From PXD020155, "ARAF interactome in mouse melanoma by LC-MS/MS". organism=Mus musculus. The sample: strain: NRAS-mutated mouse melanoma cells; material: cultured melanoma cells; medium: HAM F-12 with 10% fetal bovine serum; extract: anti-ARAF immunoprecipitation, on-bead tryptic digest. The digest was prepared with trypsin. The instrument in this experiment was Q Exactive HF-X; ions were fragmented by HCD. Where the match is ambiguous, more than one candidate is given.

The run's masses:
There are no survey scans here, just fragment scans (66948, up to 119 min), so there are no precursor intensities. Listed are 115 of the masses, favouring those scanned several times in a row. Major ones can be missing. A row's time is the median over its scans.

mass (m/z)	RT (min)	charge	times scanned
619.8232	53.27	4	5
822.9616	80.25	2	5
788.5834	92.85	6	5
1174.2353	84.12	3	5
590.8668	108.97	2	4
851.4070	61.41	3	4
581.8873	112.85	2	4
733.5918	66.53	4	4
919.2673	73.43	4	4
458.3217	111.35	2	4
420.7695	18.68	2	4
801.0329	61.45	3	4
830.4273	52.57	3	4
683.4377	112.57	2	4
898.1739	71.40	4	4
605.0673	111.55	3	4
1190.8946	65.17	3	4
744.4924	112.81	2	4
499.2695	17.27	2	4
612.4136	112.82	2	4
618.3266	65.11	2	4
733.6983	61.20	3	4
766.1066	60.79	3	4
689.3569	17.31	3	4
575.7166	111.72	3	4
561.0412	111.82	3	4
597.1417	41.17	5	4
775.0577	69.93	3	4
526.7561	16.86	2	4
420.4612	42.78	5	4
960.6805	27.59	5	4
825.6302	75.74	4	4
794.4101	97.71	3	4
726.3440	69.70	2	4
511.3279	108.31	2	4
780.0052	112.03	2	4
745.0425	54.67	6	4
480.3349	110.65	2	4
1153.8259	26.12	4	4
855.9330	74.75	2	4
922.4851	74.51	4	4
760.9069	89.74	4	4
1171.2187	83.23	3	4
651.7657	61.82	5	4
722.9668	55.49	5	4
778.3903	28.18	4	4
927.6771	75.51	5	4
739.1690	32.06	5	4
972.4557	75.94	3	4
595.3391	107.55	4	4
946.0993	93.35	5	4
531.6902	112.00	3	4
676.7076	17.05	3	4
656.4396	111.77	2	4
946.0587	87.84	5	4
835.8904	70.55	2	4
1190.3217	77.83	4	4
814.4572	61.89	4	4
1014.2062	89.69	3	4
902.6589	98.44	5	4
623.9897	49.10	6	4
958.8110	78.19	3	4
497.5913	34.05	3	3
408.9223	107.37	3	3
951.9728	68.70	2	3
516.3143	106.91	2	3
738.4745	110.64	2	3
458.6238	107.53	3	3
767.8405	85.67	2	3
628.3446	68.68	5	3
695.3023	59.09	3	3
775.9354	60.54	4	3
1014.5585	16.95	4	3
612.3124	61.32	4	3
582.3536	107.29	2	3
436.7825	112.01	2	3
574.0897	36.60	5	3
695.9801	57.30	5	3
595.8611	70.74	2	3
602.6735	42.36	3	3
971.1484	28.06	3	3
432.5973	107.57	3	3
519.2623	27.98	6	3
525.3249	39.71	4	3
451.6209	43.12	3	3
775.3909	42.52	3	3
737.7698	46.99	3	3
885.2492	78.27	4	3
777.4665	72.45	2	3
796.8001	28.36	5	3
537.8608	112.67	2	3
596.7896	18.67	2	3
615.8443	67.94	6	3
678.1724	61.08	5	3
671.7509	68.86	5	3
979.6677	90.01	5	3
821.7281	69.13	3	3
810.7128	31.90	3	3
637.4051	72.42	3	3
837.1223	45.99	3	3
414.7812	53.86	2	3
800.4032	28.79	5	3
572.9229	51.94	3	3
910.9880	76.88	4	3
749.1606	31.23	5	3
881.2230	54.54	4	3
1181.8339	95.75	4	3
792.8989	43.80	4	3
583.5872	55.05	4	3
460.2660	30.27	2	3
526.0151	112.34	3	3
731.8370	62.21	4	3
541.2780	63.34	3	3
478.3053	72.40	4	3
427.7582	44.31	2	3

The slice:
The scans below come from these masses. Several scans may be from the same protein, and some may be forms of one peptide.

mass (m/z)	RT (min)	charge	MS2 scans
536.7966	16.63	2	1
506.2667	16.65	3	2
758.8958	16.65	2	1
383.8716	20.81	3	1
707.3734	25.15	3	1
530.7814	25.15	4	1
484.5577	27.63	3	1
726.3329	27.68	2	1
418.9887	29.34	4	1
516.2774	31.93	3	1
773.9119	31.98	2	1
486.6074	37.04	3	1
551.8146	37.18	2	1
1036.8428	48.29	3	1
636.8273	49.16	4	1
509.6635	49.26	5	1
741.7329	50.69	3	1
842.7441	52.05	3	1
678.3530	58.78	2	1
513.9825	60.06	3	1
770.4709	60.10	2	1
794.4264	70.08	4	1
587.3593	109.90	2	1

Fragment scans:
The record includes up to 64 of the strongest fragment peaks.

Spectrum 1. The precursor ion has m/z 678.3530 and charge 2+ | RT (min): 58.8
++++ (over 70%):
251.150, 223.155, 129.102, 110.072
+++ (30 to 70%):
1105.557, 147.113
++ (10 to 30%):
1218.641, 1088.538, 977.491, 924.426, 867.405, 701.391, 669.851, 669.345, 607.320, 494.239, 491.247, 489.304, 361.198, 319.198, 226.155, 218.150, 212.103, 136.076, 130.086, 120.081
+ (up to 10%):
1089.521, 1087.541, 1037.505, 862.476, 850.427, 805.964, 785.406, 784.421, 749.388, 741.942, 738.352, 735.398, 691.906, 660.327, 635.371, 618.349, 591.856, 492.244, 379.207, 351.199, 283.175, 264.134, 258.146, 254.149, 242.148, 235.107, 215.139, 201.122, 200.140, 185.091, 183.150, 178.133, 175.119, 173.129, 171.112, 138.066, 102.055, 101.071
Labelled peaks: 147.113 y(1) +K | 218.150 y(2) +A | 319.198 y(3) +T | 489.304 y(5) +GL | 618.349 y(6) +E | 749.388 y(7) +M | 862.476 y(8) +L | 977.491 y(9) +D | 1105.557 y(10) +Q | 1218.641 y(11) +L | 251.150 b(2) +HL | 379.207 b(3) +Q | 494.239 b(4) +D | 607.320 b(5) +L | 867.405 b(7) +ME | 924.426 b(8) +G | 1037.505 b(9) +L | 129.102 y(1)-H2O | 130.086 y(1)-NH3 | 200.140 y(2)-H2O | 201.122 y(2)-NH3 | 1087.541 y(10)-H2O | 1088.538 y(10)-NH3 | 361.198 b(3)-H2O | 223.155 a(2) | 669.345 precursor-H2O++ | 171.112 internal GL | 215.139 internal LT | 242.148 internal LQ | 101.071 imm(Q) | 102.055 imm(E) | 110.072 imm(H) | 669.851 precursor-H2O++ iso1
Rank 1: HLQDLMEGLTAK - 0.99

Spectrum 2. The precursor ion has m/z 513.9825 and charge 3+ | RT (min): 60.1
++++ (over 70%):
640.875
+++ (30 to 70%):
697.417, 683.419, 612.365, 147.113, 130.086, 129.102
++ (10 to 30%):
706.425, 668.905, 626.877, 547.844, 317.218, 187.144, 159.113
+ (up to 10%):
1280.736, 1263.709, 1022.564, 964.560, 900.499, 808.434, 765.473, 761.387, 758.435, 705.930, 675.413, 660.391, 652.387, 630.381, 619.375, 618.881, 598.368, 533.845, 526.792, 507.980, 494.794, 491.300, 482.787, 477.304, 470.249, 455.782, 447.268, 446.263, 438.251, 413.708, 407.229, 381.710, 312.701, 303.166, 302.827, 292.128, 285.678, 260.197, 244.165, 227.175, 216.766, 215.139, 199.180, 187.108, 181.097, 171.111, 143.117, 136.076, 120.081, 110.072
Labelled peaks: 147.113 y(1) +K | 260.197 y(2) +L | 317.218 y(3) +G | 159.113 y(3)++ | 446.263 y(4) +E | 630.381 y(6) +AL | 758.435 y(7) +Q | 187.108 b(2) +SV | 285.678 b(5)++ +ARR | 455.782 b(8)++ +VLQ | 491.300 b(9)++ +A | 547.844 b(10)++ +L | 612.365 b(11)++ +E | 1280.736 b(12) +G | 640.875 b(12)++ | 697.417 b(13)++ +L | 129.102 y(1)-H2O | 130.086 y(1)-NH3 | 668.905 y(12)-NH3++ | 652.387 b(6)-NH3 | 765.473 b(7)-NH3 | 447.268 b(8)-NH3++ | 964.560 b(9)-NH3 | 482.787 b(9)-NH3++ | 1263.709 b(12)-NH3 | 507.980 precursor-H2O+++ | 143.117 internal VA-CO | 171.111 internal VA
Rank 1: SVARRVLQALEGLK - 0.99

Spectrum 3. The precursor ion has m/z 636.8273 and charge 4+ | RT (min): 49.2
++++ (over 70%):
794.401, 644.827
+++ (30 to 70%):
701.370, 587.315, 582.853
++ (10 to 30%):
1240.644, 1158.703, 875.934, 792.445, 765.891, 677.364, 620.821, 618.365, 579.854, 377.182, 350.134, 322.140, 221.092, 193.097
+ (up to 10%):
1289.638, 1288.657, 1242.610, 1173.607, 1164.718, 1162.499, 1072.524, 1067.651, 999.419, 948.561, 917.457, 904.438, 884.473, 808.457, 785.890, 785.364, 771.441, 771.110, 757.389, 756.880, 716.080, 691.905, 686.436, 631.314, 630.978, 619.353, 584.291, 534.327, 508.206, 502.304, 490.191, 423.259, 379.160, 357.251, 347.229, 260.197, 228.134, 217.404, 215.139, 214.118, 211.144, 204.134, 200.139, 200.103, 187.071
Labelled peaks: 260.197 y(2) +LK | 357.251 y(3) +P | 1067.651 y(9) | 534.327 y(9)++ | 1164.718 y(10) +P | 582.853 y(10)++ | 618.365 y(11)++ +A | 691.905 y(12)++ +F | 999.419 b(9) | 1162.499 b(10) +Y
Rank 1: IKDEPEDDGYFAPPKEDIKPLK - 0.90

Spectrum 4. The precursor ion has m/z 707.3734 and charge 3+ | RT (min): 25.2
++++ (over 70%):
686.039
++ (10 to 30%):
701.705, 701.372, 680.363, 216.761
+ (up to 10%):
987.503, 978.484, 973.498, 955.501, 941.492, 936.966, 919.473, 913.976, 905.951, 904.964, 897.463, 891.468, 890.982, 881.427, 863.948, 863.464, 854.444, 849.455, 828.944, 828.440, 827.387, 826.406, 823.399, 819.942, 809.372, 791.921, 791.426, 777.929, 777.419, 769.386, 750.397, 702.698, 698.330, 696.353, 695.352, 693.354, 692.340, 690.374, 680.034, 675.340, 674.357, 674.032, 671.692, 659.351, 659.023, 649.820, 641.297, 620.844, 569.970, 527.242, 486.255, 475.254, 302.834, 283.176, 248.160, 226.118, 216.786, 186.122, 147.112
Labelled peaks: 147.112 y(1) +K | 248.160 y(2) +T | 823.399 y(9) | 695.352 b(7) | 486.255 b(9)++ +LY | 620.844 b(11)++ +LR | 791.426 b(16)++ | 819.942 b(17)++ +G | 863.464 b(18)++ +S | 936.966 b(19)++ +M(ox) | 987.503 b(20)++ +T | 854.444 b(18)-H2O++ | 978.484 b(20)-H2O++ | 686.039 precursor-CH4SO+++ | 701.372 precursor-H2O+++ | 701.705 precursor-NH3+++ | 791.921 b(16)++ iso1
Rank 1: AASTARHLYLRGGAGVGSM(ox)TK - 0.90

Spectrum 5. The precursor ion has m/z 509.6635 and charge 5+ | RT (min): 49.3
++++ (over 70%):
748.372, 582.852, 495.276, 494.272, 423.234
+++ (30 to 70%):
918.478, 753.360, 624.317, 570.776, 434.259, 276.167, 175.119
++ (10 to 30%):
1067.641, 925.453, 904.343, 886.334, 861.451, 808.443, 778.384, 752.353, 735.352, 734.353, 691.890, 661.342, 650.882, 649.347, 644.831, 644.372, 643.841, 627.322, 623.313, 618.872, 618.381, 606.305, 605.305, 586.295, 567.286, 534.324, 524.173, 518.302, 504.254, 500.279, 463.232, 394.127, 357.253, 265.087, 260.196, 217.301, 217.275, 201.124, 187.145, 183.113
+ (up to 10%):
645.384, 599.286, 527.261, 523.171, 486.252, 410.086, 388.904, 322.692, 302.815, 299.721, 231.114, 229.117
The same neutral mass as scan 3, at another charge and at about the same time. The peaks in common include that scan's y(2), y(3), y(9), y(9)++ and y(10)++.
Labelled peaks: 260.196 y(2) +LK | 357.253 y(3) +P | 299.721 y(5)++ +IK | 1067.641 y(9) | 534.324 y(9)++ | 582.852 y(10)++ +P | 388.904 y(10)+++ | 618.381 y(11)++ +A | 486.252 b(4)
Rank 1: IKDEPEDDGYFAPPKEDIKPLK - 0.90
Further peaks fit a co-eluting peptide: QFLSQFEMQSRK, charge 3, m/z 510.26; its peaks: 518.302 y(4) | 649.347 y(5) | 778.384 y(6) | 925.453 y(7)

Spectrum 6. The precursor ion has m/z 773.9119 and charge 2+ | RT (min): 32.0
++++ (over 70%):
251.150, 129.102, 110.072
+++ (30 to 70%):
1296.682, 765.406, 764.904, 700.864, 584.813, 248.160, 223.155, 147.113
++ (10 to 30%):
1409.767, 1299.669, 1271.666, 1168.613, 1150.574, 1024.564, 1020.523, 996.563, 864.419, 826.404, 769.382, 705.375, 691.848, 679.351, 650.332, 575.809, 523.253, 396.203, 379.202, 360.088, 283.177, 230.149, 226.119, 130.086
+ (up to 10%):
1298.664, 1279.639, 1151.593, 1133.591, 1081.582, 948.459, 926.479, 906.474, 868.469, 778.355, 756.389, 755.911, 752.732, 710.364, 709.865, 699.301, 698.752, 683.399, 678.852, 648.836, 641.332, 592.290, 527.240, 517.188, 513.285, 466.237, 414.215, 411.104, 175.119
Compared with scan 4, this peptide measures about 573.29 Da lighter. Shared peaks include scan 4's y(1) and y(2). Shifted by that mass, divided by the ion's charge: scan 4's b(19)++ to 650.332 (b(13)++ here), b(20)++ to 700.864 (b(14)++ here).
Labelled peaks: 147.113 y(1) +K | 248.160 y(2) +T | 379.202 y(3) +M | 466.237 y(4) +S | 523.253 y(5) +G | 679.351 y(7) +GV | 864.419 y(10) +GGA | 1020.523 y(11) +R | 1133.591 y(12) +L | 1296.682 y(13) +Y | 648.836 y(13)++ | 1409.767 y(14) +L | 705.375 y(14)++ | 251.150 b(2) +HL | 414.215 b(3) +Y | 683.399 b(5) +LR | 868.469 b(8) +GGA | 1024.564 b(10) +GV | 1081.582 b(11) +G | 1168.613 b(12) +S | 584.813 b(12)++ | 1299.669 b(13) +M | 650.332 b(13)++ | 700.864 b(14)++ +T | 129.102 y(1)-H2O | 130.086 y(1)-NH3 | 230.149 y(2)-H2O | 1279.639 y(13)-NH3 | 396.203 b(3)-H2O | 1151.593 b(12)-NH3 | 575.809 b(12)-H2O++ | 641.332 b(13)-H2O++ | 691.848 b(14)-H2O++ | 223.155 a(2) | 1271.666 a(13) | 764.904 precursor-H2O++ | 765.406 precursor-NH3++ | 110.072 imm(H)
Rank 1: HLYLRGGAGVGSMTK - 0.99

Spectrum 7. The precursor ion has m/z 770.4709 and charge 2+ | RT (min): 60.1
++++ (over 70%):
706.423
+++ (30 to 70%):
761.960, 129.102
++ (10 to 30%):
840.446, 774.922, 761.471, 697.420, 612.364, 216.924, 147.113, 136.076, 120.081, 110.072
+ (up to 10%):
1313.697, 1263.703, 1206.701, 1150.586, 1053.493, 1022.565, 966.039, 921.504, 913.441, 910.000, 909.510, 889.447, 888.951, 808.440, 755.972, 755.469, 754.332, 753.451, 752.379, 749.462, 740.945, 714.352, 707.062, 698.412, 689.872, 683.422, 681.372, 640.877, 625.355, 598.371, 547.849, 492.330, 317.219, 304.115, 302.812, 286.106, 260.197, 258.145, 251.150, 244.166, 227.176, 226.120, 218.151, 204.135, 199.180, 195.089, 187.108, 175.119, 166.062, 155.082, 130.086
Same neutral mass as scan 2, in a different charge state and at about the same time. The peaks in common include that scan's b(2), b(10)++, b(11)++, b(12)++, b(13)++, y(1), y(2) and y(3).
Labelled peaks: 147.113 y(1) +K | 260.197 y(2) +L | 317.219 y(3) +G | 187.108 b(2) +SV | 258.145 b(3) +A | 547.849 b(10)++ | 612.364 b(11)++ +E | 640.877 b(12)++ +G | 697.420 b(13)++ +L | 129.102 y(1)-H2O | 130.086 y(1)-NH3 | 1206.701 b(11)-NH3 | 761.471 precursor-H2O++ | 761.960 precursor-NH3++
Rank 1: SVARRVLQALEGLK - 0.90

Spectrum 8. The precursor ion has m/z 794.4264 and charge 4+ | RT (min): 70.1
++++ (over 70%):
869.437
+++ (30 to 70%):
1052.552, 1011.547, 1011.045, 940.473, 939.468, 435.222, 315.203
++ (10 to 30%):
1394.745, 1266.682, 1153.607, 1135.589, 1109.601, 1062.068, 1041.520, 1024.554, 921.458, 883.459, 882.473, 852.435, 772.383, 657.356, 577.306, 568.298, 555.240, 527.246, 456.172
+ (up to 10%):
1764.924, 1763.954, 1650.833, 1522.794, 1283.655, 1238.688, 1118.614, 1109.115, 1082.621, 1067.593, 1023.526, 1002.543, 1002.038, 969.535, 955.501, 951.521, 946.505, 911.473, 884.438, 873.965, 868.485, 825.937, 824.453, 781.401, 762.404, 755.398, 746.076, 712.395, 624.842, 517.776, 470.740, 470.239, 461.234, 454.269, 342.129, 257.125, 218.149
Labelled peaks: 218.149 y(2) +AK | 315.203 y(3) +P | 657.356 y(6) +ENV | 772.383 y(7) +D | 869.437 y(8) +P | 435.222 y(8)++ | 940.473 y(9) +A | 470.740 y(9)++ | 1041.520 y(10) +T | 1283.655 y(12) +EL | 1011.547 y(18)++ | 1062.068 y(19)++ +T | 1118.614 y(20)++ +I | 746.076 y(20)+++ | 781.401 b(6) | 852.435 b(7) +A | 939.468 b(8) +S | 470.239 b(8)++ | 1052.552 b(9) +I | 1153.607 b(10) +T | 577.306 b(10)++ | 1266.682 b(11) +L | 1394.745 b(12) +Q | 1522.794 b(13) +Q | 825.937 b(14)++ +Q | 1763.954 b(15) +L | 882.473 b(15)++ | 1011.045 b(17)++ +KE | 1067.593 b(18)++ +L | 921.458 b(8)-H2O | 461.234 b(8)-H2O++ | 517.776 b(9)-H2O++ | 1135.589 b(10)-H2O | 568.298 b(10)-H2O++ | 624.842 b(11)-H2O++ | 873.965 b(15)-NH3++ | 1002.038 b(17)-H2O++ | 1109.115 b(19)-H2O++ | 1109.601 b(19)-NH3++ | 911.473 a(8) | 1024.554 a(9) | 1238.688 a(11) | 257.125 internal QQ | 342.129 internal PDE | 456.172 internal PDEN | 555.240 internal PDENV | 1002.543 b(17)-H2O++ iso1
Rank 1: VFRTYNASITLQQQLKELTAPDENVPAK - 0.99

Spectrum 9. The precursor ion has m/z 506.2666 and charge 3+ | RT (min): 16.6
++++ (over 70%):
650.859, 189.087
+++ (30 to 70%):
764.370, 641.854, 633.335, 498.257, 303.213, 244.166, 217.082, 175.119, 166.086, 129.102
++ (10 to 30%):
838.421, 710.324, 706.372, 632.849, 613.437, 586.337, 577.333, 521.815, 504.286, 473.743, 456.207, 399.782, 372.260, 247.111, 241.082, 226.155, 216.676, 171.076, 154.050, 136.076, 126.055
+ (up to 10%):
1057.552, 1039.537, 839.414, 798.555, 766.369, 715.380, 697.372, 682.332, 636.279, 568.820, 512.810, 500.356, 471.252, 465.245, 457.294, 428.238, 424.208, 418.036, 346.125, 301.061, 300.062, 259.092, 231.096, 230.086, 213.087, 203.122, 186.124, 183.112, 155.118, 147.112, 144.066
Labelled peaks: 147.112 y(1) +K | 244.166 y(2) +P | 372.260 y(3) +K | 500.356 y(4) +K | 613.437 y(5) +L | 798.555 y(7) +GK | 399.782 y(7)++ | 457.294 y(8)++ +D | 521.815 y(9)++ +E | 586.337 y(10)++ +E | 650.859 y(11)++ +E | 715.380 y(12)++ +E | 217.082 b(2) +SE | 346.125 b(3) +E | 129.102 y(1)-H2O | 226.155 y(2)-H2O | 512.810 y(9)-H2O++ | 577.333 y(10)-H2O++ | 641.854 y(11)-H2O++ | 706.372 y(12)-H2O++ | 189.087 a(2) | 186.124 internal GK | 231.096 internal EE-CO | 241.082 internal EE-H2O | 259.092 internal EE
Rank 1: SEEEEDGKLKKPK - 0.99

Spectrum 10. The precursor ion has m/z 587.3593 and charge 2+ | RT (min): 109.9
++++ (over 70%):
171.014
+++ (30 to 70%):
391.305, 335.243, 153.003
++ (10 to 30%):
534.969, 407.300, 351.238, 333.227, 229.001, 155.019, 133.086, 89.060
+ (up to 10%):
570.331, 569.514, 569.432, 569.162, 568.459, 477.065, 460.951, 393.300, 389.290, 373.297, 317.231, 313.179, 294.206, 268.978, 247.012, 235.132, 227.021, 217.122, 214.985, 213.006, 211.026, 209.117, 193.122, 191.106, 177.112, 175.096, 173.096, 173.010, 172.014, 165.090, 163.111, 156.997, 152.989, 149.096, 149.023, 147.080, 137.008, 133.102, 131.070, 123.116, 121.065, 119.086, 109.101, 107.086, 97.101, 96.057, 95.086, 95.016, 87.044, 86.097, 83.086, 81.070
Labelled peaks: nothing assigned
Rank 1: none found

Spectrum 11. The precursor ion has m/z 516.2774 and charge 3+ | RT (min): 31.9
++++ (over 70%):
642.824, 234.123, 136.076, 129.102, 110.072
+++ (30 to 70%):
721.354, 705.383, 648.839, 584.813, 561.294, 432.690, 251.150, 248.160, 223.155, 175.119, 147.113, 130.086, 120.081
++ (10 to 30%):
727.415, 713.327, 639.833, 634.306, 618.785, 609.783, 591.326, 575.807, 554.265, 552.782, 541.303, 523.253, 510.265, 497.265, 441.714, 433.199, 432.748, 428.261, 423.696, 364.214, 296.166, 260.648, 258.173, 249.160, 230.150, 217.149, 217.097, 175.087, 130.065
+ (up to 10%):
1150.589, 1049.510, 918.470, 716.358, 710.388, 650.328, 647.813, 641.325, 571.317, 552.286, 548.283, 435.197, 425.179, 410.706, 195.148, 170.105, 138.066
The same neutral mass as scan 6, in a different charge state and at about the same time. Shared peaks include scan 6's b(2), b(12)++, b(13)++, y(1), y(2), y(5), y(13)++ and y(14)++.
Labelled peaks: 147.113 y(1) +K | 248.160 y(2) +T | 523.253 y(5) +GSM | 648.839 y(13)++ | 705.383 y(14)++ +L | 251.150 b(2) +HL | 541.303 b(11)++ | 584.813 b(12)++ +S | 650.328 b(13)++ +M | 129.102 y(1)-H2O | 130.086 y(1)-NH3 | 230.150 y(2)-H2O | 639.833 y(13)-H2O++ | 575.807 b(12)-H2O++ | 641.325 b(13)-H2O++ | 223.155 a(2) | 110.072 imm(H) | 136.076 imm(Y)
Rank 1: HLYLRGGAGVGSMTK - 0.99

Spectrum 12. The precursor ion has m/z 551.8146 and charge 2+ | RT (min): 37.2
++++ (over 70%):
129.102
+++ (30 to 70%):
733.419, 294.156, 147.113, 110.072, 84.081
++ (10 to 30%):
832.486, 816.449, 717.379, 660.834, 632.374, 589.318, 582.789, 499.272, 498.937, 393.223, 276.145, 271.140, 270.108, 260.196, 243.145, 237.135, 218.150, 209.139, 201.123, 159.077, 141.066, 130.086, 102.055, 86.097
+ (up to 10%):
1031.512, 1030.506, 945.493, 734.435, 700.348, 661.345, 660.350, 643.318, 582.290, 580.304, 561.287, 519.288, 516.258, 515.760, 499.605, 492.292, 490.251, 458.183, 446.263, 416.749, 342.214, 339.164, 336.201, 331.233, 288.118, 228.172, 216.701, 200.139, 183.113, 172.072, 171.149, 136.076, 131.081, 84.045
Labelled peaks: 147.113 y(1) +K | 519.288 y(4) +ERS | 632.374 y(5) +I | 733.419 y(6) +T | 832.486 y(7) +V | 416.749 y(7)++ | 172.072 b(3) +GGG | 271.140 b(4) +V | 129.102 y(1)-H2O | 130.086 y(1)-NH3 | 243.145 a(4) | 84.045 imm(E-H2O) | 84.081 imm(K-NH3) | 86.097 imm(L/I) | 102.055 imm(E)
Rank 1: GGGVVTIERSK - 0.99

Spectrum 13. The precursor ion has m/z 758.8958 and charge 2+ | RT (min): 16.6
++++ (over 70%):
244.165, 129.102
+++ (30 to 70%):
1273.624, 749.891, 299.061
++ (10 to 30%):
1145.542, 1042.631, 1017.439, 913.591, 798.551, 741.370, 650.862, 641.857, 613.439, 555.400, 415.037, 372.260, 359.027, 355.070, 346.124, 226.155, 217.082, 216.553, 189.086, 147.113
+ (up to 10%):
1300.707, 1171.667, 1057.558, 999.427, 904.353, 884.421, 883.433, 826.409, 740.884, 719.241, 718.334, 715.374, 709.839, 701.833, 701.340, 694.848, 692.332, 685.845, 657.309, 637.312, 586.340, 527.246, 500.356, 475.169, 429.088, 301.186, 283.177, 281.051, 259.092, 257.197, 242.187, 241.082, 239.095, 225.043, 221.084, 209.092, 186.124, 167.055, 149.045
Same neutral mass as scan 9, at another charge and at about the same time. Recurring here: scan 9's y(2), y(3), y(4), y(5), y(7), y(10)++, y(11)++ and y(12)++.
Labelled peaks: 147.113 y(1) +K | 244.165 y(2) +P | 372.260 y(3) +K | 500.356 y(4) +K | 613.439 y(5) +L | 798.551 y(7) +GK | 913.591 y(8) +D | 1042.631 y(9) +E | 1171.667 y(10) +E | 586.340 y(10)++ | 1300.707 y(11) +E | 650.862 y(11)++ | 715.374 y(12)++ +E | 217.082 b(2) +SE | 346.124 b(3) +E | 475.169 b(4) +E | 719.241 b(6) +ED | 904.353 b(8) +GK | 1017.439 b(9) +L | 1145.542 b(10) +K | 1273.624 b(11) +K | 637.312 b(11)++ | 685.845 b(12)++ +P | 129.102 y(1)-H2O | 226.155 y(2)-H2O | 641.857 y(11)-H2O++ | 999.427 b(9)-H2O | 189.086 a(2) | 749.891 precursor-H2O++ | 186.124 internal GK | 241.082 internal EE-H2O | 242.187 internal KL | 257.197 internal KK | 259.092 internal EE
Rank 1: SEEEEDGKLKKPK - 0.99

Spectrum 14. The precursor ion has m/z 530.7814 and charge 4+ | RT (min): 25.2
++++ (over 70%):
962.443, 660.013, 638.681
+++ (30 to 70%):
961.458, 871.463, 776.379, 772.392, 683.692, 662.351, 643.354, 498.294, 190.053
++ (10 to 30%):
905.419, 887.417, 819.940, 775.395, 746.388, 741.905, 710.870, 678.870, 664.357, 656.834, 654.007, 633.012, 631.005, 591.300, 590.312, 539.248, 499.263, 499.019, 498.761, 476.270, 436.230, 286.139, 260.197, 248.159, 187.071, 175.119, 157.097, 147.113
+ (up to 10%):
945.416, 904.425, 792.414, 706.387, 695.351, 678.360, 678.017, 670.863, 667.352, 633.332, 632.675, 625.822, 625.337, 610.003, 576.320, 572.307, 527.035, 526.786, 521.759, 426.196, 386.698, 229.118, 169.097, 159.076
Same neutral mass as scan 4, in a different charge state and at about the same time. The peaks in common include that scan's b(7), b(17)++, y(1) and y(2).
Labelled peaks: 147.113 y(1) +K | 248.159 y(2) +T | 539.248 y(5) +GSM(ox) | 656.834 y(13)++ | 631.005 y(18)+++ | 660.013 y(19)+++ +S | 683.692 y(20)+++ +A | 695.351 b(7) | 741.905 b(15)++ | 819.940 b(17)++ +VG
Rank 1: AASTARHLYLRGGAGVGSM(ox)TK - 0.99
Further peaks fit a co-eluting peptide: VGENADSQIK, charge 2, m/z 530.77; its peaks: 157.097 b(2) | 260.197 y(2) | 286.139 b(3) | 590.312 y(5) | 775.395 y(7) | 961.458 y(9)

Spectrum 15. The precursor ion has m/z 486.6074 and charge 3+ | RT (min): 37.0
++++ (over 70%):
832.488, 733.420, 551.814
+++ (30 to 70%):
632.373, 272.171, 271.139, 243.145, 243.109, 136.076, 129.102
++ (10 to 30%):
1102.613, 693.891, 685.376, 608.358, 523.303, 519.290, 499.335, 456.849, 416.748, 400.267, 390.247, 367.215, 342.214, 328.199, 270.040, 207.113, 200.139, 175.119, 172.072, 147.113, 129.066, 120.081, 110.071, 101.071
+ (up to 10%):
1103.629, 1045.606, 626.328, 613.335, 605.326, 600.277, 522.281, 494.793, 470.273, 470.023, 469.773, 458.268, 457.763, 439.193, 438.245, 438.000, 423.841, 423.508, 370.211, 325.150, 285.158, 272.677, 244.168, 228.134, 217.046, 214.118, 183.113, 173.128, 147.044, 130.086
Compared with scan 12, the neutral mass is about 355.19 Da heavier. The peaks in common include that scan's y(1), y(4), y(5), y(6), y(7) and y(7)++. Moved by the same mass: scan 12's b(4) to 626.328 (b(8) here).
Labelled peaks: 147.113 y(1) +K | 390.247 y(3) +RS | 519.290 y(4) +E | 632.373 y(5) +I | 733.420 y(6) +T | 367.215 y(6)++ | 832.488 y(7) +V | 416.748 y(7)++ | 494.793 y(9)++ +GV | 1045.606 y(10) +G | 523.303 y(10)++ | 1102.613 y(11) +G | 551.814 y(11)++ | 608.358 y(12)++ +L | 693.891 y(14)++ +GN | 129.066 b(2) +AG | 243.109 b(3) +N | 626.328 b(8) | 129.102 y(1)-H2O | 130.086 y(1)-NH3 | 685.376 y(14)-NH3++ | 101.071 a(2) | 172.072 internal GN | 200.139 internal NL-CO | 214.118 internal GGV | 228.134 internal NL | 271.139 internal GGGV | 285.158 internal GNL
Rank 1: AGNLGGGVVTIERSK - 0.99

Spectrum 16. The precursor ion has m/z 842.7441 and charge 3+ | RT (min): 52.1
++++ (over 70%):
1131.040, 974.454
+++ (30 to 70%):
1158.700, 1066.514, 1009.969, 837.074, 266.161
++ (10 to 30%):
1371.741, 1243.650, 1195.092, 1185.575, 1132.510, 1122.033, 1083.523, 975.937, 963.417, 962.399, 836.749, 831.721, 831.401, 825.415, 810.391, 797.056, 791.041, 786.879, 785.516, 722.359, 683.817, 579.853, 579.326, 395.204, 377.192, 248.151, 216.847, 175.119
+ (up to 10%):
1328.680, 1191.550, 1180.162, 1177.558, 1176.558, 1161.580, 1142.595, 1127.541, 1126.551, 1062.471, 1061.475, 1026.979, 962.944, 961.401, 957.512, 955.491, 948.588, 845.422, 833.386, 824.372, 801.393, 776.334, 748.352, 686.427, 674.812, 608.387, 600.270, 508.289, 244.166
Labelled peaks: 175.119 y(1) +R | 722.359 y(12)++ | 786.879 y(13)++ +E | 974.454 y(16)++ +PYD | 1009.969 y(17)++ +A | 1066.514 y(18)++ +L | 1131.040 y(19)++ +E | 1195.092 y(20)++ +K | 797.056 y(20)+++ | 266.161 b(2) +HK | 395.204 b(3) +E | 508.289 b(4) +L | 579.326 b(5) +A | 1083.523 b(9) | 1176.558 b(20)++ | 1122.033 y(19)-H2O++ | 248.151 b(2)-H2O | 377.192 b(3)-H2O | 836.749 precursor-H2O+++ | 837.074 precursor-NH3+++
Rank 1: HKELAPYDENWFYTRAASTAR - 0.90

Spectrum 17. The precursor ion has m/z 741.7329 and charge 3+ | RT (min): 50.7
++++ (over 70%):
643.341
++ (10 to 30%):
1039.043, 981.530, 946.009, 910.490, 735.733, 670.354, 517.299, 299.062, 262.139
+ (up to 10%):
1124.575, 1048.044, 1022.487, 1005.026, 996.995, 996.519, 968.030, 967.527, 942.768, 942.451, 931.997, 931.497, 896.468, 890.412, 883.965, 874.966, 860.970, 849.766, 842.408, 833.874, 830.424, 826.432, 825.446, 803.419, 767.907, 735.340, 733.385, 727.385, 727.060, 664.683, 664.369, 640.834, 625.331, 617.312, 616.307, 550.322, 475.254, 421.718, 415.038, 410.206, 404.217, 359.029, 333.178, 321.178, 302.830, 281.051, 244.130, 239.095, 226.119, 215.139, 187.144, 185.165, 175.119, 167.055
Labelled peaks: 262.139 y(2) +N(deam)K | 333.178 y(3) +A | 404.217 y(4) +A | 475.254 y(5) +A | 830.424 y(9) | 550.322 y(11)++ +RI | 664.369 y(13)++ +LD | 1005.026 y(19)++ | 670.354 y(19)+++ | 215.139 b(2) +LT | 625.331 b(6) | 896.468 b(8) +RD | 1124.575 b(10) +LD | 640.834 b(11)++ +R | 825.446 b(15)++ | 874.966 b(16)++ +V | 910.490 b(17)++ +A | 946.009 b(18)++ +A | 981.530 b(19)++ +A | 1039.043 b(20)++ +N(deam) | 244.130 y(2)-H2O | 883.965 y(17)-NH3++ | 996.519 y(19)-NH3++ | 187.144 a(2) | 735.733 precursor-H2O+++
Rank 1: LTPQGQRDLDRIAGQVAAAN(deam)K - 0.99

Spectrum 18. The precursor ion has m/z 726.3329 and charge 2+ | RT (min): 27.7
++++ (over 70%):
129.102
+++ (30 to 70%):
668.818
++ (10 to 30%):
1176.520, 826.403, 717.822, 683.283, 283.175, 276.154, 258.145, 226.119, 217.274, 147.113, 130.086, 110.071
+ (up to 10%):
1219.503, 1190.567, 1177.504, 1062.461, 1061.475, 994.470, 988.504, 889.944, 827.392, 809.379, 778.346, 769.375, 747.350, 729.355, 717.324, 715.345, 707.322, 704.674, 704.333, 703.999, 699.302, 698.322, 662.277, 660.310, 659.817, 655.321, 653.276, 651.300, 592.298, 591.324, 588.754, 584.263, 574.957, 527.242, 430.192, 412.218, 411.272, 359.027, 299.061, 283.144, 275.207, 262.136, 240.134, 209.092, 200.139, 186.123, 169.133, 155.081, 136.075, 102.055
Labelled peaks: 147.113 y(1) +K | 276.154 y(2) +E | 994.470 y(8) | 668.818 y(10)++ +WR | 715.345 b(5) | 1061.475 b(8) +MTN | 1176.520 b(9) +D | 588.754 b(9)++ | 653.276 b(10)++ +E | 129.102 y(1)-H2O | 130.086 y(1)-NH3 | 258.145 y(2)-H2O | 659.817 y(10)-H2O++ | 660.310 y(10)-NH3++ | 698.322 b(5)-NH3 | 717.324 precursor-H2O++ | 717.822 precursor-NH3++ | 102.055 imm(E)
Rank 1: DWRKEMTNDEK - 0.99

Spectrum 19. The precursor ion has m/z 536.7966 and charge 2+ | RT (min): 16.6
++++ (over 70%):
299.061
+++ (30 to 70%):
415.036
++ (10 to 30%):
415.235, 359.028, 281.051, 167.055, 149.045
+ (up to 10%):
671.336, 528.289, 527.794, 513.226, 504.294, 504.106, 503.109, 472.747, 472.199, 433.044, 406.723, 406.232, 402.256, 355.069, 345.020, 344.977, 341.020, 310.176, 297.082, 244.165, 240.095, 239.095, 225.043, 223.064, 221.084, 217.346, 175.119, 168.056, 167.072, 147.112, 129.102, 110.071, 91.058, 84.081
Labelled peaks: 175.119 y(1) +R | 402.256 y(3) +AR | 415.235 y(7)++ | 472.747 y(8)++ +D | 671.336 b(6) | 406.232 y(7)-H2O++ | 406.723 y(7)-NH3++ | 527.794 precursor-H2O++ | 84.081 imm(K-NH3)
Rank 1: KDQLADARR - 0.90

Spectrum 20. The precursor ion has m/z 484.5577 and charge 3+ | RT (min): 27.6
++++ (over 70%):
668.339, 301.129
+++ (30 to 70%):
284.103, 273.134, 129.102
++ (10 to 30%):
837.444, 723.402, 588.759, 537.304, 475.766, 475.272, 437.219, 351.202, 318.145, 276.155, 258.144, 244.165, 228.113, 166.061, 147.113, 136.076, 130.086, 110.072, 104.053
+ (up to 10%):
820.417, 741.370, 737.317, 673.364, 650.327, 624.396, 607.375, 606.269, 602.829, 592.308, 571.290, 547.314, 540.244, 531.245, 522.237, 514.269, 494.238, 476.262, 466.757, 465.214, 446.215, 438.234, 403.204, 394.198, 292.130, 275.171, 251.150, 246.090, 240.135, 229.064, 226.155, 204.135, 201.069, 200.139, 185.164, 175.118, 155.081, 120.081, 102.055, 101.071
Same neutral mass as scan 18, at another charge and at about the same time. The peaks in common include scan 18's b(9)++, y(1) and y(2).
Labelled peaks: 147.113 y(1) +K | 276.155 y(2) +E | 606.269 y(5) +TND | 737.317 y(6) +M | 446.215 y(10)+++ | 531.245 b(8)++ | 588.759 b(9)++ +D | 129.102 y(1)-H2O | 130.086 y(1)-NH3 | 258.144 y(2)-H2O | 284.103 b(2)-H2O | 465.214 b(7)-H2O++ | 522.237 b(8)-H2O++ | 102.055 imm(E) | 104.053 imm(M)
Rank 1: DWRKEMTNDEK - 0.99
Further peaks fit a co-eluting peptide: YHPGYFGK, charge 2, m/z 484.74; its peaks: 204.135 y(2) | 301.129 b(2) | 351.202 y(3) | 514.269 y(4) | 571.290 y(5) | 668.339 y(6)

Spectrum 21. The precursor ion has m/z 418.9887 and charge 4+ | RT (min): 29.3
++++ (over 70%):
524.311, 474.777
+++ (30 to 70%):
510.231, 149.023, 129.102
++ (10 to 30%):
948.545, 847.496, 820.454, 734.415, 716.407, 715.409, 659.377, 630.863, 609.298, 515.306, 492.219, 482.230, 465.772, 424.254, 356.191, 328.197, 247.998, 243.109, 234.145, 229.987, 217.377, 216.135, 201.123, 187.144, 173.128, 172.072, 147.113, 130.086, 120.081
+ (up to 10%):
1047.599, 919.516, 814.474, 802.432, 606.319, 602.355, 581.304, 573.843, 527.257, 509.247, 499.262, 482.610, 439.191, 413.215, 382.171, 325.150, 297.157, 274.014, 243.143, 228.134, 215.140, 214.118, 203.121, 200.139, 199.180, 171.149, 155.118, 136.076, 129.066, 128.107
Against scan 15, this peptide measures about 215.13 Da heavier. Shared peaks include scan 15's b(2), b(3) and y(1). Shifted by that mass, divided by the ion's charge: that scan's y(4) to 734.415 (y(6) here), y(5) to 847.496 (y(7) here), y(6) to 948.545 (y(8) here), y(6)++ to 474.777 (y(8)++ here), y(7)++ to 524.311 (y(9)++ here).
Labelled peaks: 147.113 y(1) +K | 234.145 y(2) +S | 734.415 y(6) | 847.496 y(7) +I | 424.254 y(7)++ | 948.545 y(8) +T | 474.777 y(8)++ | 524.311 y(9)++ +V | 573.843 y(10)++ +V | 602.355 y(11)++ +G | 630.863 y(12)++ +G | 659.377 y(13)++ +G | 129.066 b(2) +AG | 243.109 b(3) +N | 356.191 b(4) +L | 413.215 b(5) +G | 527.257 b(7) +GG | 129.102 y(1)-H2O | 130.086 y(1)-NH3 | 216.135 y(2)-H2O | 716.407 y(6)-H2O | 465.772 y(8)-H2O++ | 515.306 y(9)-H2O++ | 509.247 b(7)-H2O | 510.231 b(7)-NH3 | 609.298 b(8)-NH3 | 328.197 a(4) | 499.262 a(7) | 172.072 internal GN | 173.128 internal VT-CO | 187.144 internal TI-CO | 200.139 internal NL-CO | 201.123 internal VT | 214.118 internal GGV | 215.140 internal TI | 228.134 internal NL
Rank 1: AGNLGGGVVTIERSKSK - 0.99

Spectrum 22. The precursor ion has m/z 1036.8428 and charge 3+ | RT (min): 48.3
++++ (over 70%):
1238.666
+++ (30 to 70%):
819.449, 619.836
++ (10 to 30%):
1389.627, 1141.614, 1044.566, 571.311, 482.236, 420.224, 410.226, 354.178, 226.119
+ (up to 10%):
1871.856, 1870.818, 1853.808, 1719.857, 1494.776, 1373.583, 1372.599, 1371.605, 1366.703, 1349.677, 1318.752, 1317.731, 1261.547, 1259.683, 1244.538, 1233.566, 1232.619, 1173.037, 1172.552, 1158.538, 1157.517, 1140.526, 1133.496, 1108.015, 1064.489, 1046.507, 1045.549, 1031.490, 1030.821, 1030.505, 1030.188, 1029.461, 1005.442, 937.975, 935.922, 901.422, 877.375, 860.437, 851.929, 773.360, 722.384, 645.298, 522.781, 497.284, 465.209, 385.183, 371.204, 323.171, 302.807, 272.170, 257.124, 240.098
Labelled peaks: 272.170 y(2) +PR | 497.284 y(4) +PQ | 722.384 y(6) +PQ | 819.449 y(7) +P | 410.226 y(7)++ | 1044.566 y(9) +PQ | 522.781 y(9)++ | 1141.614 y(10) +P | 571.311 y(10)++ | 1238.666 y(11) +P | 619.836 y(11)++ | 1366.703 y(12) +Q | 1494.776 y(13) +Q | 860.437 y(15)++ +PQ | 877.375 b(8) | 1005.442 b(9) +Q | 1133.496 b(10) +Q | 1261.547 b(11) +Q | 1389.627 b(12) +Q | 1870.818 b(16) | 1349.677 y(12)-NH3 | 851.929 y(15)-NH3++ | 1244.538 b(11)-NH3 | 1371.605 b(12)-H2O | 1372.599 b(12)-NH3 | 1853.808 b(16)-NH3 | 1233.566 a(11) | 1030.821 precursor-H2O+++ | 226.119 internal QP | 257.124 internal QQ | 323.171 internal QPP | 354.178 internal QQP | 385.183 internal QQQ | 420.224 internal QPPP | 482.236 internal QQQP | 645.298 internal PSGFQQ
Rank 1: MTPSGFQQQQQQPQQQPPPQPPQPQPR - 0.99

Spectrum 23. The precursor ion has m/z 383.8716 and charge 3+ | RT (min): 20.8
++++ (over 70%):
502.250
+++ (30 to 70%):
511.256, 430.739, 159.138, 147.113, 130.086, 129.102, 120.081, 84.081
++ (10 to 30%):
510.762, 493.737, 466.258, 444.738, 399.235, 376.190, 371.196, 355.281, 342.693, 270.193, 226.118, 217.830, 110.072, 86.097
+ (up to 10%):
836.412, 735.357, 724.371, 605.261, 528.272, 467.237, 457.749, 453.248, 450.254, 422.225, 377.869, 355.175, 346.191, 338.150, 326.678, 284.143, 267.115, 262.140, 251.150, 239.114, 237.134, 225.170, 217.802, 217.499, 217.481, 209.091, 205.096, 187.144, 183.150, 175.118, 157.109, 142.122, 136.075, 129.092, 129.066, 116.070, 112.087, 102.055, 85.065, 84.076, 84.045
Labelled peaks: 147.113 y(1) +K | 262.140 y(2) +D | 376.190 y(6)++ | 270.193 b(2) +RL | 399.235 b(3) +E | 528.272 b(4) +E | 342.693 b(5)++ +R | 444.738 b(7)++ +GF | 502.250 b(8)++ +D | 129.102 y(1)-H2O | 130.086 y(1)-NH3 | 511.256 b(4)-NH3 | 724.371 b(6)-NH3 | 493.737 b(8)-NH3++ | 377.869 precursor-H2O+++ | 205.096 internal GF | 84.045 imm(E-H2O) | 84.081 imm(K-NH3) | 86.097 imm(L/I) | 102.055 imm(E) | 112.087 imm(R-NH3) | 120.081 imm(F)
Rank 1: RLEERGFDK - 0.99

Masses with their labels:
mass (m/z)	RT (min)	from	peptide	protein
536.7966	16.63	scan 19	KDQLADARR	Top1
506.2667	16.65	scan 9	SEEEEDGKLKKPK	Top1
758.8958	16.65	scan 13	SEEEEDGKLKKPK	Top1
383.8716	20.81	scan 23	RLEERGFDK	Banf1
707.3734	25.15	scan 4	AASTARHLYLRGGAGVGSM(ox)TK	Rps19
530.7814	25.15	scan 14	AASTARHLYLRGGAGVGSM(ox)TK	Rps19
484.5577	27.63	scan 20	DWRKEMTNDEK	Top1
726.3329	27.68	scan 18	DWRKEMTNDEK	Top1
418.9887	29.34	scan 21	AGNLGGGVVTIERSKSK	Rpl22
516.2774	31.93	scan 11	HLYLRGGAGVGSMTK	Rps19
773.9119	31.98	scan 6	HLYLRGGAGVGSMTK	Rps19
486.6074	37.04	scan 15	AGNLGGGVVTIERSK	Rpl22
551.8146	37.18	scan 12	GGGVVTIERSK	Rpl22
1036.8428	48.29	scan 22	MTPSGFQQQQQQPQQQPPPQPPQPQPR	Mef2a
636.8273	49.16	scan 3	IKDEPEDDGYFAPPKEDIKPLK	Top1
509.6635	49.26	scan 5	IKDEPEDDGYFAPPKEDIKPLK	Top1
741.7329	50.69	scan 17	LTPQGQRDLDRIAGQVAAAN(deam)K	Rps19
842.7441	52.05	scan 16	HKELAPYDENWFYTRAASTAR	Rps19
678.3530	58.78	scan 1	HLQDLMEGLTAK	Top1 (or a close relative)
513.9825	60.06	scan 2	SVARRVLQALEGLK	Rps19
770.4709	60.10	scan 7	SVARRVLQALEGLK	Rps19
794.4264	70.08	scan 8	VFRTYNASITLQQQLKELTAPDENVPAK	Top1
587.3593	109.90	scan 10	not assigned	-

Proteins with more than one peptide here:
- Scans 1, 3, 5, 8, 9, 13, 18, 19 and 20: 6 peptides of DNA topoisomerase 1 (Top1, Q04750). These scans cover residues 118-139, 167-179, 283-293, 578-617 and 657-665 of its 767 residues. 1 of the peptides could also come from a close relative.
- Scans 2, 4, 6, 7, 11, 14, 16 and 17: 5 peptides of Small ribosomal subunit protein eS19 (Rps19, Q9CZX8). These scans cover residues 42-77, 98-111 and 123-143 of its 145 residues.
- Scans 12, 15 and 21: 3 peptides of Large ribosomal subunit protein eL22 (Rpl22, P67984). These scans cover residues 53-69 of its 128 residues.